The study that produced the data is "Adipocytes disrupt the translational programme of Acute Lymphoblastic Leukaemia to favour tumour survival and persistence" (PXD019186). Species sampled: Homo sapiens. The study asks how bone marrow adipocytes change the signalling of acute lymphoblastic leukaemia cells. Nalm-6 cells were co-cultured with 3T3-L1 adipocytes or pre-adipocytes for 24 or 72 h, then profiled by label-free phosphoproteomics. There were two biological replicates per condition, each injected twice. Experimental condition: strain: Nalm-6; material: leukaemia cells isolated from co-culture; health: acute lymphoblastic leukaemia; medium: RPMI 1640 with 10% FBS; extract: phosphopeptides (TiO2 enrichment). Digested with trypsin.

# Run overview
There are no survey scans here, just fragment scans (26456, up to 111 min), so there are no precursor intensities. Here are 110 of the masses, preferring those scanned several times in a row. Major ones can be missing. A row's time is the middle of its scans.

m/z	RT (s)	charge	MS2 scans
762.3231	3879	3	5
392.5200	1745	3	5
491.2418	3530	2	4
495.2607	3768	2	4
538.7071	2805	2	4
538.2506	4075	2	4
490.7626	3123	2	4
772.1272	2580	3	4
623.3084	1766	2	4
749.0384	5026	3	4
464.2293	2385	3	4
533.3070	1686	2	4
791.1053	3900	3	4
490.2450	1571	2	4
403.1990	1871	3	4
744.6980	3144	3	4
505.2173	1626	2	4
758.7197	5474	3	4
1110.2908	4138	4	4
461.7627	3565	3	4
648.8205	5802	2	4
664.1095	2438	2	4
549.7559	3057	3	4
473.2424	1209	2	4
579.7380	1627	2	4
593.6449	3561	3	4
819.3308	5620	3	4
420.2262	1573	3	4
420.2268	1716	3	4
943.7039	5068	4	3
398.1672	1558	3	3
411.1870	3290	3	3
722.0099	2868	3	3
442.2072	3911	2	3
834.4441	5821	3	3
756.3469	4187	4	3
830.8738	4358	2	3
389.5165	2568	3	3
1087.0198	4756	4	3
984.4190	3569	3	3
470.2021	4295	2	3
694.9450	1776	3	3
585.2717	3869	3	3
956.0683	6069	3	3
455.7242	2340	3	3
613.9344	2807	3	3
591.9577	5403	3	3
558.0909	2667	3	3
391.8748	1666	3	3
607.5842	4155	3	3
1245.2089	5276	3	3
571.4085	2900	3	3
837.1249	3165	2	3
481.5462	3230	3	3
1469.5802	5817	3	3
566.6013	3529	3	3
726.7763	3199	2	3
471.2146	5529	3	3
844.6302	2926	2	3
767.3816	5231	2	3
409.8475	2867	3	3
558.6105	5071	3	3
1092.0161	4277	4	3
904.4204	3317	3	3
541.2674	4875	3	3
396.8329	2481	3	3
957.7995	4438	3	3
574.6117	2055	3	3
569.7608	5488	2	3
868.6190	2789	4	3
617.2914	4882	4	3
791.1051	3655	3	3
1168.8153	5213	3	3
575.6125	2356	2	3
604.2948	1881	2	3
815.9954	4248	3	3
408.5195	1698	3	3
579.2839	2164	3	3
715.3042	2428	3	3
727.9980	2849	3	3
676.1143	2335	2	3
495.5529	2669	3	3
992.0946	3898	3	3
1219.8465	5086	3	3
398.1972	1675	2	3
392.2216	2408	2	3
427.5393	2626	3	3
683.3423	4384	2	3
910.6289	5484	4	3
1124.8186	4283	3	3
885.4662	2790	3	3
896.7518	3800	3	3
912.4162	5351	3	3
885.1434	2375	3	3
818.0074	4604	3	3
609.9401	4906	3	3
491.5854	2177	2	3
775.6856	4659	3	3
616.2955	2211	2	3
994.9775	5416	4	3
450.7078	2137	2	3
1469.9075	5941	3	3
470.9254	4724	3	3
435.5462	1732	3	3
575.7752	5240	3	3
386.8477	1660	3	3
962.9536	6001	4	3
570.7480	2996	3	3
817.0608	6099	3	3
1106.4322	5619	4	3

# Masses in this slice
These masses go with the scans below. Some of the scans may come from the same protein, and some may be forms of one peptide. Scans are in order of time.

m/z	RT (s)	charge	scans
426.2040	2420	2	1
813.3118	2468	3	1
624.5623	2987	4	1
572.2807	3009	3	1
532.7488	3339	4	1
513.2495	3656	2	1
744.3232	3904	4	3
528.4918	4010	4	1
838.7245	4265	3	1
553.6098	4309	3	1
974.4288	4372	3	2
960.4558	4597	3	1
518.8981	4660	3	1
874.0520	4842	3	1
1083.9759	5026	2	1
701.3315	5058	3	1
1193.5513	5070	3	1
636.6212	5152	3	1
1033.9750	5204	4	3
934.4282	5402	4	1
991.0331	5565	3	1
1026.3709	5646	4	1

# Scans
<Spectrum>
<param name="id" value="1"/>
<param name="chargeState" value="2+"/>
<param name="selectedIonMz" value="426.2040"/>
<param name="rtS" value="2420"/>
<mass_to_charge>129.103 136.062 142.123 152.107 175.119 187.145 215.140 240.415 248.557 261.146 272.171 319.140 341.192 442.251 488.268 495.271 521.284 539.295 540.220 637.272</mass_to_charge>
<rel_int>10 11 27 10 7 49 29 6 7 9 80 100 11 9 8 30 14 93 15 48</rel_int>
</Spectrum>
Identified fragments: {"175.119": "y1", "272.171": "y2", "540.220": "y4", "637.272": "y5", "319.140": "y5(2+)", "215.140": "b2", "341.192": "y3-H3PO4", "539.295": "y5-H3PO4", "187.145": "a2"}
Best candidate: LTPTS(+79.97)PR
ID confidence: fairly high

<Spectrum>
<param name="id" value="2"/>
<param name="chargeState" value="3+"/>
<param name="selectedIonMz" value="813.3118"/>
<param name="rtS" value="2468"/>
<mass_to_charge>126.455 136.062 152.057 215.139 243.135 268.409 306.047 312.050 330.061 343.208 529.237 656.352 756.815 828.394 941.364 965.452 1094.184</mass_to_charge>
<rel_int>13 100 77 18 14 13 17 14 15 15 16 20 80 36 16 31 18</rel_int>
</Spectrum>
Identified fragments: {"343.208": "y3", "656.352": "y6", "828.394": "y8", "965.452": "y9", "756.815": "y14(2+)", "243.135": "b2", "941.364": "y17-H2O(2+)", "215.139": "a2"}
Best candidate: IET(+79.97)DEEESC(+57.02)DNAHGDANQPAR
ID confidence: medium
Close rivals: IETDEEES(+79.97)C(+57.02)DNAHGDANQPAR [very low]

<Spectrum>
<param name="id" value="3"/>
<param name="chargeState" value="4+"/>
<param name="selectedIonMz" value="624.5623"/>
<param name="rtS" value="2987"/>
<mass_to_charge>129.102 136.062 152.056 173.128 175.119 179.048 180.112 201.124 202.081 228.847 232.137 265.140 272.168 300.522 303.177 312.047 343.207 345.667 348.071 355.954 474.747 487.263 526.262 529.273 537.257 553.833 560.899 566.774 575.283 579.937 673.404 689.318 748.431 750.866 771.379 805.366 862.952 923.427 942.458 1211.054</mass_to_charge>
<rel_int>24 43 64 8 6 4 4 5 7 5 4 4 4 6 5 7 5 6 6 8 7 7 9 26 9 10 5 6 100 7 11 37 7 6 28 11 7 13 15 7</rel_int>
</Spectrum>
Identified fragments: {"175.119": "y1", "232.137": "y2", "303.177": "y3", "529.273": "y5", "265.140": "y5(2+)", "942.458": "y9", "771.379": "b7", "673.404": "b7-H3PO4"}
Best candidate: KPAS(+79.97)PPLPATQQEKPSQTPEAGR
ID confidence: fairly high

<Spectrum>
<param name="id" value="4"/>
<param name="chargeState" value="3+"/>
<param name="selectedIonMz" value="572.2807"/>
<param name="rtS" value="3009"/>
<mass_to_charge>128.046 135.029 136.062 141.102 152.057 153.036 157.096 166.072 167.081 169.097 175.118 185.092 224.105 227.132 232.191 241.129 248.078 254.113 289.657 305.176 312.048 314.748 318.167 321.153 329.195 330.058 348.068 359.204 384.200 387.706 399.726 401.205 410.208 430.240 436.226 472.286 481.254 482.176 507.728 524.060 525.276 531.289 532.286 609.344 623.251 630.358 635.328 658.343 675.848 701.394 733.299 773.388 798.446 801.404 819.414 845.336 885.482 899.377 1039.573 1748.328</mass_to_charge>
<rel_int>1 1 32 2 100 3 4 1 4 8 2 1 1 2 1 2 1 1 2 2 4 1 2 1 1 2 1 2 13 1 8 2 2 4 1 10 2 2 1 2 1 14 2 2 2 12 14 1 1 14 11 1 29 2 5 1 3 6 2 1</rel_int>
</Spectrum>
Identified fragments: {"175.118": "y1", "329.195": "y3", "430.240": "y4", "531.289": "y5", "630.358": "y6", "701.394": "y7", "798.446": "y8", "399.726": "y8(2+)", "885.482": "y9", "1039.573": "y11", "482.176": "b4", "733.299": "b7", "507.728": "b10(2+)", "384.200": "b4-H3PO4", "481.254": "b5-H3PO4", "241.129": "b5-H3PO4(2+)", "289.657": "b6-H3PO4(2+)", "635.328": "b7-H3PO4", "318.167": "b7-H3PO4(2+)", "819.414": "b9-H3PO4", "899.377": "b9-H2O", "410.208": "b9-H3PO4(2+)", "141.102": "int. PA-CO", "157.096": "int. PS-CO", "167.081": "int. PS-H2O", "169.097": "int. PA", "185.092": "int. PS"}
Best candidate: SRAS(+79.97)PPGPSPAVTTGPR
ID confidence: fairly high
Close rivals: S(+79.97)RASPPGPSPAVTTGPR [very low]

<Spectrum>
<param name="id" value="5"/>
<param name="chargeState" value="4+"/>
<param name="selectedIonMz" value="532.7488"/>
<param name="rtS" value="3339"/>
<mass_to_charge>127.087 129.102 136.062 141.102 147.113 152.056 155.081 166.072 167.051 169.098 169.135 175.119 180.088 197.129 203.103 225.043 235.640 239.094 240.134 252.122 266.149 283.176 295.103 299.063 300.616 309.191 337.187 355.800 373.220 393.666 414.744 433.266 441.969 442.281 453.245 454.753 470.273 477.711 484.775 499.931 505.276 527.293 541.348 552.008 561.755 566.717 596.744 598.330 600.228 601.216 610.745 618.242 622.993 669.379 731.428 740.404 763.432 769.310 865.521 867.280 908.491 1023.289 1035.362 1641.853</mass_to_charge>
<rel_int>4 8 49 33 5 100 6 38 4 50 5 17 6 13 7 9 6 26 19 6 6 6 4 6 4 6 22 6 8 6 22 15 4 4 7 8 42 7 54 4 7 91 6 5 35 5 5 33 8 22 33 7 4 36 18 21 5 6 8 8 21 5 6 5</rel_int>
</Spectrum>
Identified fragments: {"175.119": "y1", "373.220": "y3", "470.273": "y4", "235.640": "y4(2+)", "527.293": "y5", "598.330": "y6", "740.404": "y8", "908.491": "y10", "454.753": "y10(2+)", "610.745": "b11(2+)", "453.245": "y4-NH3", "618.242": "b5-H3PO4", "867.280": "b7-NH3", "393.666": "b7-H3PO4(2+)", "1035.362": "b9-NH3", "477.711": "b9-H3PO4(2+)", "566.717": "b10-NH3(2+)", "561.755": "b11-H3PO4(2+)", "240.134": "int. APA", "266.149": "int. PAP", "337.187": "int. PAPA", "505.276": "int. PAPAPA"}
Best candidate: QRS(+79.97)PS(+79.97)PAPAPAPAAAAGPPTR
ID confidence: high

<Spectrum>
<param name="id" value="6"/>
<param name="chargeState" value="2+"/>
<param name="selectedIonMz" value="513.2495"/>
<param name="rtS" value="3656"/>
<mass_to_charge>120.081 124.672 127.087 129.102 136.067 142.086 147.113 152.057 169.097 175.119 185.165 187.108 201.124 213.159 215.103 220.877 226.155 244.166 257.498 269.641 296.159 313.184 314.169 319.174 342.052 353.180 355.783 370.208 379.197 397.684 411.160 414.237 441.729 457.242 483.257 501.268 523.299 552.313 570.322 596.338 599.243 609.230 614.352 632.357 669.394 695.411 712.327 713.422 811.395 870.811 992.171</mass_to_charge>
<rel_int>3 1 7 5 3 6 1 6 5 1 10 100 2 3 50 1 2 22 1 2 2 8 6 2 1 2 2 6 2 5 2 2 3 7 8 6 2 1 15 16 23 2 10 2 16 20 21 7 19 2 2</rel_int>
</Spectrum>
Identified fragments: {"147.113": "y1", "244.166": "y2", "411.160": "y3", "599.243": "y5", "712.327": "y6", "811.395": "y7", "215.103": "b2", "314.169": "b3", "129.102": "y1-H2O", "226.155": "y2-H2O", "313.184": "y3-H3PO4", "414.237": "y4-H3PO4", "501.268": "y5-H3PO4", "614.352": "y6-H3PO4", "713.422": "y7-H3PO4", "397.684": "y7-NH3(2+)", "296.159": "b3-H2O", "187.108": "a2", "185.165": "int. VL-CO", "201.124": "int. LS", "213.159": "int. VL"}
Best candidate: DVVLSTS(+79.97)PK
ID confidence: high

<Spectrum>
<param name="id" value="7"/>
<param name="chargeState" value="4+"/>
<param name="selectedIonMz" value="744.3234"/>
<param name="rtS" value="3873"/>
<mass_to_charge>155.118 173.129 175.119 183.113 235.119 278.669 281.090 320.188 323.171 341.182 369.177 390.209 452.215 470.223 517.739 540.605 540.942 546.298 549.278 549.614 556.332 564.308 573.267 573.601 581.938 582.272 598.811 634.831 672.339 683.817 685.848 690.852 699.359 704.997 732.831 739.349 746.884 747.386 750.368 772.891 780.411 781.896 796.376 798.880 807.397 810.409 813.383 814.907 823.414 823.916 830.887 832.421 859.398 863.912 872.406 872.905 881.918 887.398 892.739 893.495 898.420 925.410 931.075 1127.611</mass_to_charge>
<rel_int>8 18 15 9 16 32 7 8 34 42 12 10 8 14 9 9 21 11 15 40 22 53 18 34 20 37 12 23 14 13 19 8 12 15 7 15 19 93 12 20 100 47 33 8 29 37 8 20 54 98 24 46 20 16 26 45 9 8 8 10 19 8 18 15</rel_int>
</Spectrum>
Identified fragments: {"175.119": "y1", "390.209": "y3", "810.409": "y7", "739.349": "y12(2+)", "796.376": "y13(2+)"}
Best candidate: T(+79.97)DDMMVPDQRINHESQWPSHVSQR at M+1
ID confidence: low

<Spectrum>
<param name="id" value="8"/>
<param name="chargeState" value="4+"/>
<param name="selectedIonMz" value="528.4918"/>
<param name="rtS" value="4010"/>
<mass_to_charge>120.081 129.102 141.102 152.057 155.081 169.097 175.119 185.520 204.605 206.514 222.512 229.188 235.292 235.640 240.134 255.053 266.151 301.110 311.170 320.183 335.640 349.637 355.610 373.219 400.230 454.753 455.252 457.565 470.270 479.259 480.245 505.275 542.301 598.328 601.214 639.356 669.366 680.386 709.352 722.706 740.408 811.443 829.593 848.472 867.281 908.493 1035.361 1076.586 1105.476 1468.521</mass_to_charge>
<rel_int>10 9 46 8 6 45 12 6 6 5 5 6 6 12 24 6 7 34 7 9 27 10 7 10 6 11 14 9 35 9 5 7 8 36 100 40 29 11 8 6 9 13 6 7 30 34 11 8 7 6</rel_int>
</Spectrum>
Compared with scan 5, the neutral mass is about 17.03 Da lighter. The peaks in common include that scan's y1, y3, y4, y4(2+), y6, y8, y10 and y10(2+).
Identified fragments: {"175.119": "y1", "373.219": "y3", "470.270": "y4", "235.640": "y4(2+)", "598.328": "y6", "669.366": "y7", "740.408": "y8", "811.443": "y9", "908.493": "y10", "454.753": "y10(2+)", "1076.586": "y12", "867.281": "b7", "1035.361": "b9", "601.214": "b5-H3PO4", "301.110": "b5-H3PO4(2+)", "349.637": "b6-H3PO4(2+)", "1105.476": "b11-H3PO4", "141.102": "int. PA-CO", "155.081": "int. GP", "169.097": "int. PA", "240.134": "int. APA", "266.151": "int. PAP", "311.170": "int. APAA", "479.259": "int. PAPAAA", "505.275": "int. PAPAPA"}
Best candidate: (-17.03)-QRS(+79.97)PS(+79.97)PAPAPAPAAAAGPPTR
ID confidence: high

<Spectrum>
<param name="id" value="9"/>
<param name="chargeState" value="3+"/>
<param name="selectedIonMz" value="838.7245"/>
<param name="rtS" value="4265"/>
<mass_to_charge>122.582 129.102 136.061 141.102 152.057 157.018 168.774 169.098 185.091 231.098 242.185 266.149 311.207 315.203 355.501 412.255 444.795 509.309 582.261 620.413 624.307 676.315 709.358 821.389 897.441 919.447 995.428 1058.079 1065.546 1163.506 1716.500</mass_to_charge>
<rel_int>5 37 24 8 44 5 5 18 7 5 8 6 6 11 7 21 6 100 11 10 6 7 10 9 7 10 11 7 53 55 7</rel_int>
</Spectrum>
Identified fragments: {"315.203": "y3", "412.255": "y4", "509.309": "y5", "676.315": "y6", "995.428": "y9", "1163.506": "y11", "582.261": "y11(2+)", "242.185": "b2", "129.102": "y1-H2O", "709.358": "y7-H3PO4", "897.441": "y9-H3PO4", "1065.546": "y11-H3PO4", "311.207": "b3-H3PO4", "620.413": "b6-H3PO4", "141.102": "int. PA-CO", "169.098": "int. PA", "231.098": "int. TE", "266.149": "int. PPA"}
Best candidate: LKS(+79.97)PVLSNTTTEPASTMS(+79.97)PPPAK
ID confidence: medium

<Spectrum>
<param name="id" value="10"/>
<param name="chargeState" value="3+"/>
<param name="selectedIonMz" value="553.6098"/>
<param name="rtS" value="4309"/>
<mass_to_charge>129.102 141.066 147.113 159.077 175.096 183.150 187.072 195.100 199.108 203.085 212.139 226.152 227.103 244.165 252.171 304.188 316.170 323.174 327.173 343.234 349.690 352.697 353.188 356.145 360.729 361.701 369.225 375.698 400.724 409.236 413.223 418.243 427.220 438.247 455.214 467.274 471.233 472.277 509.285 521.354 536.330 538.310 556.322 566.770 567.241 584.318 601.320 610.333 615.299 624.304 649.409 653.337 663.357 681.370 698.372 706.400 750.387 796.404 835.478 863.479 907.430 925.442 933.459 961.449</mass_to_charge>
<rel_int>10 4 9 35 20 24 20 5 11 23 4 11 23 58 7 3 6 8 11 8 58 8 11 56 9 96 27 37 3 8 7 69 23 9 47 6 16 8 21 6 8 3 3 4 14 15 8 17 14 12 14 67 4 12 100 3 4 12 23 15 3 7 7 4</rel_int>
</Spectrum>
Identified fragments: {"147.113": "y1", "244.165": "y2", "343.234": "y3", "472.277": "y4", "601.320": "y5", "698.372": "y6", "349.690": "y6(2+)", "187.072": "b2", "471.233": "b4", "584.318": "b5", "961.449": "b8", "129.102": "y1-H2O", "653.337": "b6-H3PO4", "327.173": "b6-H3PO4(2+)", "750.387": "b7-H3PO4", "375.698": "b7-H3PO4(2+)", "863.479": "b8-H3PO4", "159.077": "a2", "556.322": "a5", "933.459": "a8", "356.145": "int. PEE", "455.214": "int. PEEV"}
Best candidate: DAQRLS(+79.97)PIPEEVPK
ID confidence: high

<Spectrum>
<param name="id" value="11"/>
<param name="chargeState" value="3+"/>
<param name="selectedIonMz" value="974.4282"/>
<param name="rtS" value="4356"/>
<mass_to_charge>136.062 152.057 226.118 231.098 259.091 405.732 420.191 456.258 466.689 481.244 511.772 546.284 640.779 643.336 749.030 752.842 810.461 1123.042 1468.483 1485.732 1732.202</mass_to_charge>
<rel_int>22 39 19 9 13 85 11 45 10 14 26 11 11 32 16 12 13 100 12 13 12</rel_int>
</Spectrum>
Identified fragments: {"456.258": "y4", "810.461": "y7", "405.732": "y7(2+)", "511.772": "y9(2+)", "481.244": "b5", "546.284": "y10-H3PO4(2+)", "643.336": "y12-H3PO4(2+)", "226.118": "int. PQ"}
Best candidate: APSPQPGPGPIC(+57.02)PDS(+79.97)PPS(+79.97)PDPTRPPSR
ID confidence: low
Close rivals: APS(+79.97)PQPGPGPIC(+57.02)PDSPPS(+79.97)PDPTRPPSR [very low]

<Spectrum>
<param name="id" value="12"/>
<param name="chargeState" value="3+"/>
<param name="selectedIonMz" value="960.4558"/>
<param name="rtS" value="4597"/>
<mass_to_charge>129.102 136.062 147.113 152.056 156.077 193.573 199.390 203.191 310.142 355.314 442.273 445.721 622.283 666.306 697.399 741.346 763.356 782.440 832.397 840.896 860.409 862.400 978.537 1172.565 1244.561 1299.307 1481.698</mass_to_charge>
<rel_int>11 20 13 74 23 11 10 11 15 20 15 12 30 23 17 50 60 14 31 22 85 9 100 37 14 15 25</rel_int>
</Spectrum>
Identified fragments: {"156.077": "y1", "666.306": "y6", "763.356": "y7", "860.409": "y8", "1481.698": "y14", "741.346": "y14(2+)", "442.273": "b4", "697.399": "b7", "978.537": "b10-H3PO4", "310.142": "int. PPD", "622.283": "int. PPDPSQ"}
Best candidate: RATLGPTPTT(+79.97)PPQPPDPSQPPPGPMQH
ID confidence: medium
Close rivals: RATLGPTPT(+79.97)TPPQPPDPSQPPPGPMQH [very low]

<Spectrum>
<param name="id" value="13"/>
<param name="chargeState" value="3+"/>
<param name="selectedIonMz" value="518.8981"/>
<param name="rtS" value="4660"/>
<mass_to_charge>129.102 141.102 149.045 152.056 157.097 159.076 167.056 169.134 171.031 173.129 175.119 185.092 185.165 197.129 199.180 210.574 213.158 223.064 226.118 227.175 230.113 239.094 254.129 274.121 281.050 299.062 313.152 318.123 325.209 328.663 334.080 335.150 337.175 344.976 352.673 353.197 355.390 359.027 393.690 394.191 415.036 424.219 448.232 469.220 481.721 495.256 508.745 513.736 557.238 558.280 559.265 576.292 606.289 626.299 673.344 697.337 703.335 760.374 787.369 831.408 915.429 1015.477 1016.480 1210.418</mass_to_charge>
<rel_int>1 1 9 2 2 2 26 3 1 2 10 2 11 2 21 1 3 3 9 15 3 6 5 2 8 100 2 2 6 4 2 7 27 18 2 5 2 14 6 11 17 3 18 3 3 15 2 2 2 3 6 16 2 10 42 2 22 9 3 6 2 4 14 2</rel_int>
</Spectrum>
Identified fragments: {"175.119": "y1", "335.150": "y2", "448.232": "y3", "576.292": "y4", "673.344": "y5", "337.175": "y5(2+)", "760.374": "y6", "831.408": "y7", "185.092": "b2", "318.123": "y2-NH3", "558.280": "y4-H2O", "559.265": "y4-NH3", "328.663": "y5-NH3(2+)", "1015.477": "y9-H2O", "334.080": "b3-H2O", "424.219": "b5-H3PO4", "495.256": "b6-H3PO4", "626.299": "b7-H3PO4", "697.337": "b8-H3PO4", "157.097": "a2", "274.121": "int. AAM", "313.152": "int. SPQ"}
Best candidate: SPS(+79.97)VAAMASPQLC(+57.02)R
ID confidence: low
Close rivals: S(+79.97)PSVAAMASPQLC(+57.02)R [very low]

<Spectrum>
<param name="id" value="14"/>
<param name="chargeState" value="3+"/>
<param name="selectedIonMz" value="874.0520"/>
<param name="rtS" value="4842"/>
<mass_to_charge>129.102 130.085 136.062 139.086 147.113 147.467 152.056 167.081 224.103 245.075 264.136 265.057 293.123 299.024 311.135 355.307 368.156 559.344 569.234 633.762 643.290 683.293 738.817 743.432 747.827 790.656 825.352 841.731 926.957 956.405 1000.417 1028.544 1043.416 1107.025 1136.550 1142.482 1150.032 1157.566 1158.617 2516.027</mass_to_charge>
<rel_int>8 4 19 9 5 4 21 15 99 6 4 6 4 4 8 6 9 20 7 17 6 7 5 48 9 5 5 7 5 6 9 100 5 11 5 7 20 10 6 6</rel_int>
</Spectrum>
Identified fragments: {"147.113": "y1", "559.344": "y5", "743.432": "y7", "1028.544": "y10", "1157.566": "y11", "926.957": "y17(2+)", "1150.032": "y22(2+)", "265.057": "b2", "129.102": "y1-H2O", "130.085": "y1-NH3", "167.081": "b2-H3PO4", "224.103": "b3-H3PO4", "311.135": "b4-H3PO4", "368.156": "b5-H3PO4", "1000.417": "b11-H3PO4", "569.234": "b12-H3PO4(2+)", "633.762": "b13-H3PO4(2+)", "683.293": "b14-H3PO4(2+)", "747.827": "b15-H3PO4(2+)"}
Best candidate: S(+79.97)PGSGSQSSGWHEVEPGMPSPTTLK
ID confidence: high

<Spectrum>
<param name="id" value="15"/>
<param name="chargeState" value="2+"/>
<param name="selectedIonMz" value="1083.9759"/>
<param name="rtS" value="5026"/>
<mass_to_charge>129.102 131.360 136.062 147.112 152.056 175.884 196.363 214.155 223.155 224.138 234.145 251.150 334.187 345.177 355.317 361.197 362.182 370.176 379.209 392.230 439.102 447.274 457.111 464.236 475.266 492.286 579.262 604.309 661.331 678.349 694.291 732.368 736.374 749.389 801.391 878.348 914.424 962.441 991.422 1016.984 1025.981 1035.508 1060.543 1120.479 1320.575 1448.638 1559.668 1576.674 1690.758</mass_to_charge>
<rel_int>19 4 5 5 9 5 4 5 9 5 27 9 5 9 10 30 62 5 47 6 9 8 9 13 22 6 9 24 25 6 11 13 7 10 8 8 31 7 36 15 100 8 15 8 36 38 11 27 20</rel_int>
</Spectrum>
Identified fragments: {"147.112": "y1", "234.145": "y2", "464.236": "y4", "579.262": "y5", "694.291": "y6", "379.209": "b3", "492.286": "b4", "678.349": "b6", "749.389": "b7", "475.266": "b9(2+)", "129.102": "y1-H2O", "345.177": "y3-H2O", "878.348": "y8-H3PO4", "991.422": "y9-H3PO4", "1120.479": "y10-H3PO4", "1320.575": "y12-H3PO4", "1448.638": "y14-H3PO4", "1690.758": "y16-H3PO4", "914.424": "y17-H3PO4(2+)", "224.138": "b2-H2O", "361.197": "b3-H2O", "362.182": "b3-NH3", "604.309": "b5-NH3", "661.331": "b6-NH3", "732.368": "b7-NH3", "1060.543": "b10-H2O", "214.155": "a2", "223.155": "int. LH-CO", "251.150": "int. LH"}
Best candidate: QLHLEGASLELS(+79.97)DDDTESK
ID confidence: fairly high
Close rivals: QLHLEGAS(+79.97)LELSDDDTESK [very low]

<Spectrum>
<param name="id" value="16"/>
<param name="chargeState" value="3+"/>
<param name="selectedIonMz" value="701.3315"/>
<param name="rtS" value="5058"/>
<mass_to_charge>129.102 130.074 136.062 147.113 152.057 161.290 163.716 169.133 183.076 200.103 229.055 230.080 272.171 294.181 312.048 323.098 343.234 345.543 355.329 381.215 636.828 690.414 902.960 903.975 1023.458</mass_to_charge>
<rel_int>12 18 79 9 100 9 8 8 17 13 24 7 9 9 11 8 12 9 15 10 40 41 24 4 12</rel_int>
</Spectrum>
Identified fragments: {"147.113": "y1", "294.181": "y2", "381.215": "y3", "690.414": "y6", "200.103": "b2", "129.102": "y1-H2O", "902.960": "y17-H3PO4(2+)", "183.076": "b2-NH3"}
Best candidate: AQDTIS(+79.97)RGSDDSVPVISFK
ID confidence: very low
Close rivals: AQDTISRGSDDS(+79.97)VPVISFK [very low]; AQDTISRGS(+79.97)DDSVPVISFK [very low]; AQDT(+79.97)ISRGSDDSVPVISFK [very low]

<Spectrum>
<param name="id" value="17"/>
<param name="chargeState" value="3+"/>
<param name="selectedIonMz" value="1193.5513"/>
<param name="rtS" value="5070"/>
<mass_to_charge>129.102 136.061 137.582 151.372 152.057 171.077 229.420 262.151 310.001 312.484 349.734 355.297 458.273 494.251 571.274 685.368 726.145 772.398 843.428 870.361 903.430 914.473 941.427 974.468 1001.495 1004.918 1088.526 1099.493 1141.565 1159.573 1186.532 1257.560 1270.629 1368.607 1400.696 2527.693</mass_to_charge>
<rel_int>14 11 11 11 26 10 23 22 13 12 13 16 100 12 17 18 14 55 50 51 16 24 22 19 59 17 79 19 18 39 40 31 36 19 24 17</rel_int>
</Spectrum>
Identified fragments: {"262.151": "y2", "458.273": "y4", "870.361": "y8", "941.427": "y9", "1099.493": "y11", "1186.532": "y12", "1257.560": "y13", "685.368": "y7-H3PO4", "772.398": "y8-H3PO4", "843.428": "y9-H3PO4", "914.473": "y10-H3PO4", "1001.495": "y11-H3PO4", "1088.526": "y12-H3PO4", "1159.573": "y13-H3PO4", "1368.607": "y14-NH3", "1400.696": "y15-H3PO4", "903.430": "b8-H2O", "974.468": "b9-H2O", "1270.629": "b27-H3PO4(2+)", "571.274": "int. PVTASD"}
Best candidate: INKTS(+79.97)PVTASDPAGPSYAAATLQASSAASSAS(+79.97)PVSR
ID confidence: low
Close rivals: INKTSPVTAS(+79.97)DPAGPSYAAATLQASSAASSAS(+79.97)PVSR [very low]; INKTS(+79.97)PVTASDPAGPSYAAATLQASSAASS(+79.97)ASPVSR [very low]; INKT(+79.97)SPVTASDPAGPSYAAATLQASSAASSAS(+79.97)PVSR [very low]

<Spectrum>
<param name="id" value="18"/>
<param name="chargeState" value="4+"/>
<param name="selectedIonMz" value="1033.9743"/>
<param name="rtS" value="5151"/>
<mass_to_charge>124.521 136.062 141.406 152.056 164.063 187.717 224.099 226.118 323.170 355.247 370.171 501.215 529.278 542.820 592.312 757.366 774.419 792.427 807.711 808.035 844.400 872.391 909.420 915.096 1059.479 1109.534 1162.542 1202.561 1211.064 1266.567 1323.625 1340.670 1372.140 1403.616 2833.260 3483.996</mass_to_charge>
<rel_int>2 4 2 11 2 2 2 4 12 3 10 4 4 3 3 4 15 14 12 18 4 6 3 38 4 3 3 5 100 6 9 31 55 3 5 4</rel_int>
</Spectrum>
Identified fragments: {"529.278": "y4", "757.366": "y6", "844.400": "y7", "1059.479": "y9", "1340.670": "y12", "1162.542": "y22(2+)", "1211.064": "y23(2+)", "807.711": "y23(3+)", "1323.625": "y25(2+)", "1372.140": "y26(2+)", "915.096": "y26(3+)", "1202.561": "y23-NH3(2+)", "1266.567": "y24-NH3(2+)", "224.099": "b3-H2O", "592.312": "b7-H3PO4", "792.427": "b9-H3PO4", "872.391": "b9-H2O", "226.118": "int. PQ", "323.170": "int. PPQ", "370.171": "int. PGSQ", "501.215": "int. PGSQM"}
Best candidate: SGPIS(+79.97)PASIPGSQMPPQPPGSQSESSSHPALSQSPMPQER
ID confidence: medium
Close rivals: S(+79.97)GPISPASIPGSQMPPQPPGSQSESSSHPALSQSPMPQER [very low]; SGPISPAS(+79.97)IPGSQMPPQPPGSQSESSSHPALSQSPMPQER [very low]

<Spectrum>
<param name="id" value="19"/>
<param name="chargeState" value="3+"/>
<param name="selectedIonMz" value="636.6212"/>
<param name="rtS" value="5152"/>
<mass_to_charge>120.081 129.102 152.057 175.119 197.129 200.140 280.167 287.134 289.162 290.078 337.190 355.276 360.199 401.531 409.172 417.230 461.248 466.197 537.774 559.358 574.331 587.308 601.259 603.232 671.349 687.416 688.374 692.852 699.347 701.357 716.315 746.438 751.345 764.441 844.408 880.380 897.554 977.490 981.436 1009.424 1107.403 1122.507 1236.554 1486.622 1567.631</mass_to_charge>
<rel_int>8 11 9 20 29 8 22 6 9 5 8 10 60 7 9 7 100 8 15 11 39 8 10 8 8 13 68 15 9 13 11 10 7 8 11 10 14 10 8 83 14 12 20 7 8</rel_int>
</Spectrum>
Identified fragments: {"175.119": "y1", "289.162": "y2", "360.199": "y3", "461.248": "y4", "574.331": "y5", "688.374": "y6", "701.357": "y12(2+)", "1107.403": "b9", "671.349": "y6-NH3", "692.852": "y12-NH3(2+)", "409.172": "b4-H3PO4", "466.197": "b5-H3PO4", "751.345": "b7-H3PO4", "880.380": "b8-H3PO4", "1009.424": "b9-H3PO4", "1122.507": "b10-H3PO4", "1236.554": "b11-H3PO4", "197.129": "a2", "287.134": "int. TAN"}
Best candidate: (-17.03)-QIS(+79.97)DGEREELNLTANR
ID confidence: high

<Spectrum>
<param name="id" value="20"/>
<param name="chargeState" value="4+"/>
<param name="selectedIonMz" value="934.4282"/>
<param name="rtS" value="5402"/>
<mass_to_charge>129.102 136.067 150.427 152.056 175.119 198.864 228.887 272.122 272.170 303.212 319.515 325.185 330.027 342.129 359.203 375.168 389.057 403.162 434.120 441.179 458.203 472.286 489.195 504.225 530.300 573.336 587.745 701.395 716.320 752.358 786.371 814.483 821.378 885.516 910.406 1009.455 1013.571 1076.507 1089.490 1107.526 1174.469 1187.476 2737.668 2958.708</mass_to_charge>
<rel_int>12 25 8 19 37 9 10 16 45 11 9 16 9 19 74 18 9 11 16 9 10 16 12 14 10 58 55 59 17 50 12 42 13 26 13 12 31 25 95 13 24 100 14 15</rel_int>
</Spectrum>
Identified fragments: {"175.119": "y1", "272.170": "y2", "359.203": "y3", "472.286": "y4", "573.336": "y5", "701.395": "y6", "814.483": "y7", "885.516": "y8", "1013.571": "y9", "716.320": "b6-H3PO4", "325.185": "int. PVQ"}
Best candidate: EKEPS(+79.97)YPMPVQETQAPESPGENSEQALQTLSPR
ID confidence: medium
Close rivals: EKEPSYPMPVQETQAPES(+79.97)PGENSEQALQTLSPR [very low]

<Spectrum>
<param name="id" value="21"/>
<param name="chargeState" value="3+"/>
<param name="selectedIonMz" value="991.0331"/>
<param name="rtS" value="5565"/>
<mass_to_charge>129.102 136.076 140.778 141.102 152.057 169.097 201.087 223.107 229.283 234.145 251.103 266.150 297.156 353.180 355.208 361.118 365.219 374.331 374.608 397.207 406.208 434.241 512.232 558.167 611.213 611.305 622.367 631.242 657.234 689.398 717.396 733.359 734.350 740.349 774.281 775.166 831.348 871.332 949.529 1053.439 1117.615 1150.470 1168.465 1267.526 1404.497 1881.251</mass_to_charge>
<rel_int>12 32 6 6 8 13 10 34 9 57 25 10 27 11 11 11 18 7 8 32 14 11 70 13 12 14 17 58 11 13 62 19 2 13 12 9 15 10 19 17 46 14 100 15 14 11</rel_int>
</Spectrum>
Identified fragments: {"234.145": "y2", "397.207": "y3", "512.232": "y4", "611.305": "y5", "740.349": "y6", "251.103": "b2", "611.213": "b5", "774.281": "b6", "871.332": "b7", "1404.497": "b12", "129.102": "y1-H2O", "1053.439": "y9-H3PO4", "1168.465": "y10-H3PO4", "1267.526": "y11-H3PO4", "223.107": "a2", "141.102": "int. PA-CO", "169.097": "int. PA", "201.087": "int. AE", "361.118": "int. AEC(+57.02)", "631.242": "int. PATMDD", "136.076": "imm Y"}
Best candidate: SYAEC(+57.02)YPATMDDMAVDS(+79.97)DEEVDYSK
ID confidence: high

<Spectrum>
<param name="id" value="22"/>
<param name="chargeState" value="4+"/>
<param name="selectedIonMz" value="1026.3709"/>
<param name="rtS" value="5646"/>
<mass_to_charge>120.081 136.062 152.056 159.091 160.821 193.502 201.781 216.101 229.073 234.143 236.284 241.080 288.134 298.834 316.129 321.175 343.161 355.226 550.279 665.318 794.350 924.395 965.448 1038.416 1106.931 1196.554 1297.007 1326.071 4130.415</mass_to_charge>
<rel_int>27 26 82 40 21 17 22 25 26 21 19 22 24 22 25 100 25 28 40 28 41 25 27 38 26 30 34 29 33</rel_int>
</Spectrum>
Identified fragments: {"234.143": "y2", "321.175": "y3", "550.279": "y5", "794.350": "y7", "1038.416": "y9", "316.129": "b2", "288.134": "a2", "120.081": "imm F", "159.091": "imm W"}
Best candidate: WELFDQHEES(+79.97)EEEENQNQEEES(+79.97)EDEEDTQSSK
ID confidence: low

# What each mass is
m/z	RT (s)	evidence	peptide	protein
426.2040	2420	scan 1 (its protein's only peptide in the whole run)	LTPTS(+79.97)PR	CRACR2A (rests on one peptide)
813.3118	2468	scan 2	IET(+79.97)DEEESC(+57.02)DNAHGDANQPAR (site uncertain)	RSF1
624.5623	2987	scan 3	KPAS(+79.97)PPLPATQQEKPSQTPEAGR	CRACD
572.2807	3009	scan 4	SRAS(+79.97)PPGPSPAVTTGPR (site uncertain)	GRID2IP
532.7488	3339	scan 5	QRS(+79.97)PS(+79.97)PAPAPAPAAAAGPPTR	SCAF1
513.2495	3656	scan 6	DVVLSTS(+79.97)PK	USP36
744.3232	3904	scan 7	T(+79.97)DDMMVPDQRINHESQWPSHVSQR at M+1 (only a guess)	ARID1B, if the peptide is right
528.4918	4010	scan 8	(-17.03)-QRS(+79.97)PS(+79.97)PAPAPAPAAAAGPPTR	SCAF1
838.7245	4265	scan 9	LKS(+79.97)PVLSNTTTEPASTMS(+79.97)PPPAK (uncertain)	USP36, if the peptide is right
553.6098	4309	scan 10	DAQRLS(+79.97)PIPEEVPK	RSF1
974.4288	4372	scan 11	APSPQPGPGPIC(+57.02)PDS(+79.97)PPS(+79.97)PDPTRPPSR (uncertain)	GRID2IP, if the peptide is right
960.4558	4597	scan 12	RATLGPTPTT(+79.97)PPQPPDPSQPPPGPMQH (site uncertain)	PPP1R11
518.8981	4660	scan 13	SPS(+79.97)VAAMASPQLC(+57.02)R (site uncertain)	MPST
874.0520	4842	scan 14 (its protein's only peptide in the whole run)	S(+79.97)PGSGSQSSGWHEVEPGMPSPTTLK	NFIA (rests on one peptide)
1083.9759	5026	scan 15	QLHLEGASLELS(+79.97)DDDTESK (site uncertain)	MYH10
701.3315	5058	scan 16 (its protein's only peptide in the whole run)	AQDTIS(+79.97)RGSDDSVPVISFK (site uncertain)	RPS6KC1 (rests on one peptide)
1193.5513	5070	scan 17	INKTS(+79.97)PVTASDPAGPSYAAATLQASSAASSAS(+79.97)PVSR (only a guess)	XRCC1, if the peptide is right
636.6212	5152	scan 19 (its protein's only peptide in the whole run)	(-17.03)-QIS(+79.97)DGEREELNLTANR	BAG2 (rests on one peptide)
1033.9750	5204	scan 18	SGPIS(+79.97)PASIPGSQMPPQPPGSQSESSSHPALSQSPMPQER (site uncertain)	ARID1B
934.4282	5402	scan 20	EKEPS(+79.97)YPMPVQETQAPESPGENSEQALQTLSPR (uncertain)	MAVS, if the peptide is right
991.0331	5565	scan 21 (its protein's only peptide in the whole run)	SYAEC(+57.02)YPATMDDMAVDS(+79.97)DEEVDYSK	IK (rests on one peptide)
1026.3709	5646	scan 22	WELFDQHEES(+79.97)EEEENQNQEEES(+79.97)EDEEDTQSSK (uncertain)	U2SURP, if the peptide is right

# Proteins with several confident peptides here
- Scans 2 and 10: 2 peptides of Remodeling and spacing factor 1 (RSF1, Q96T23). These scans cover residues 599-612 and 1303-1323 of its 1441 residues.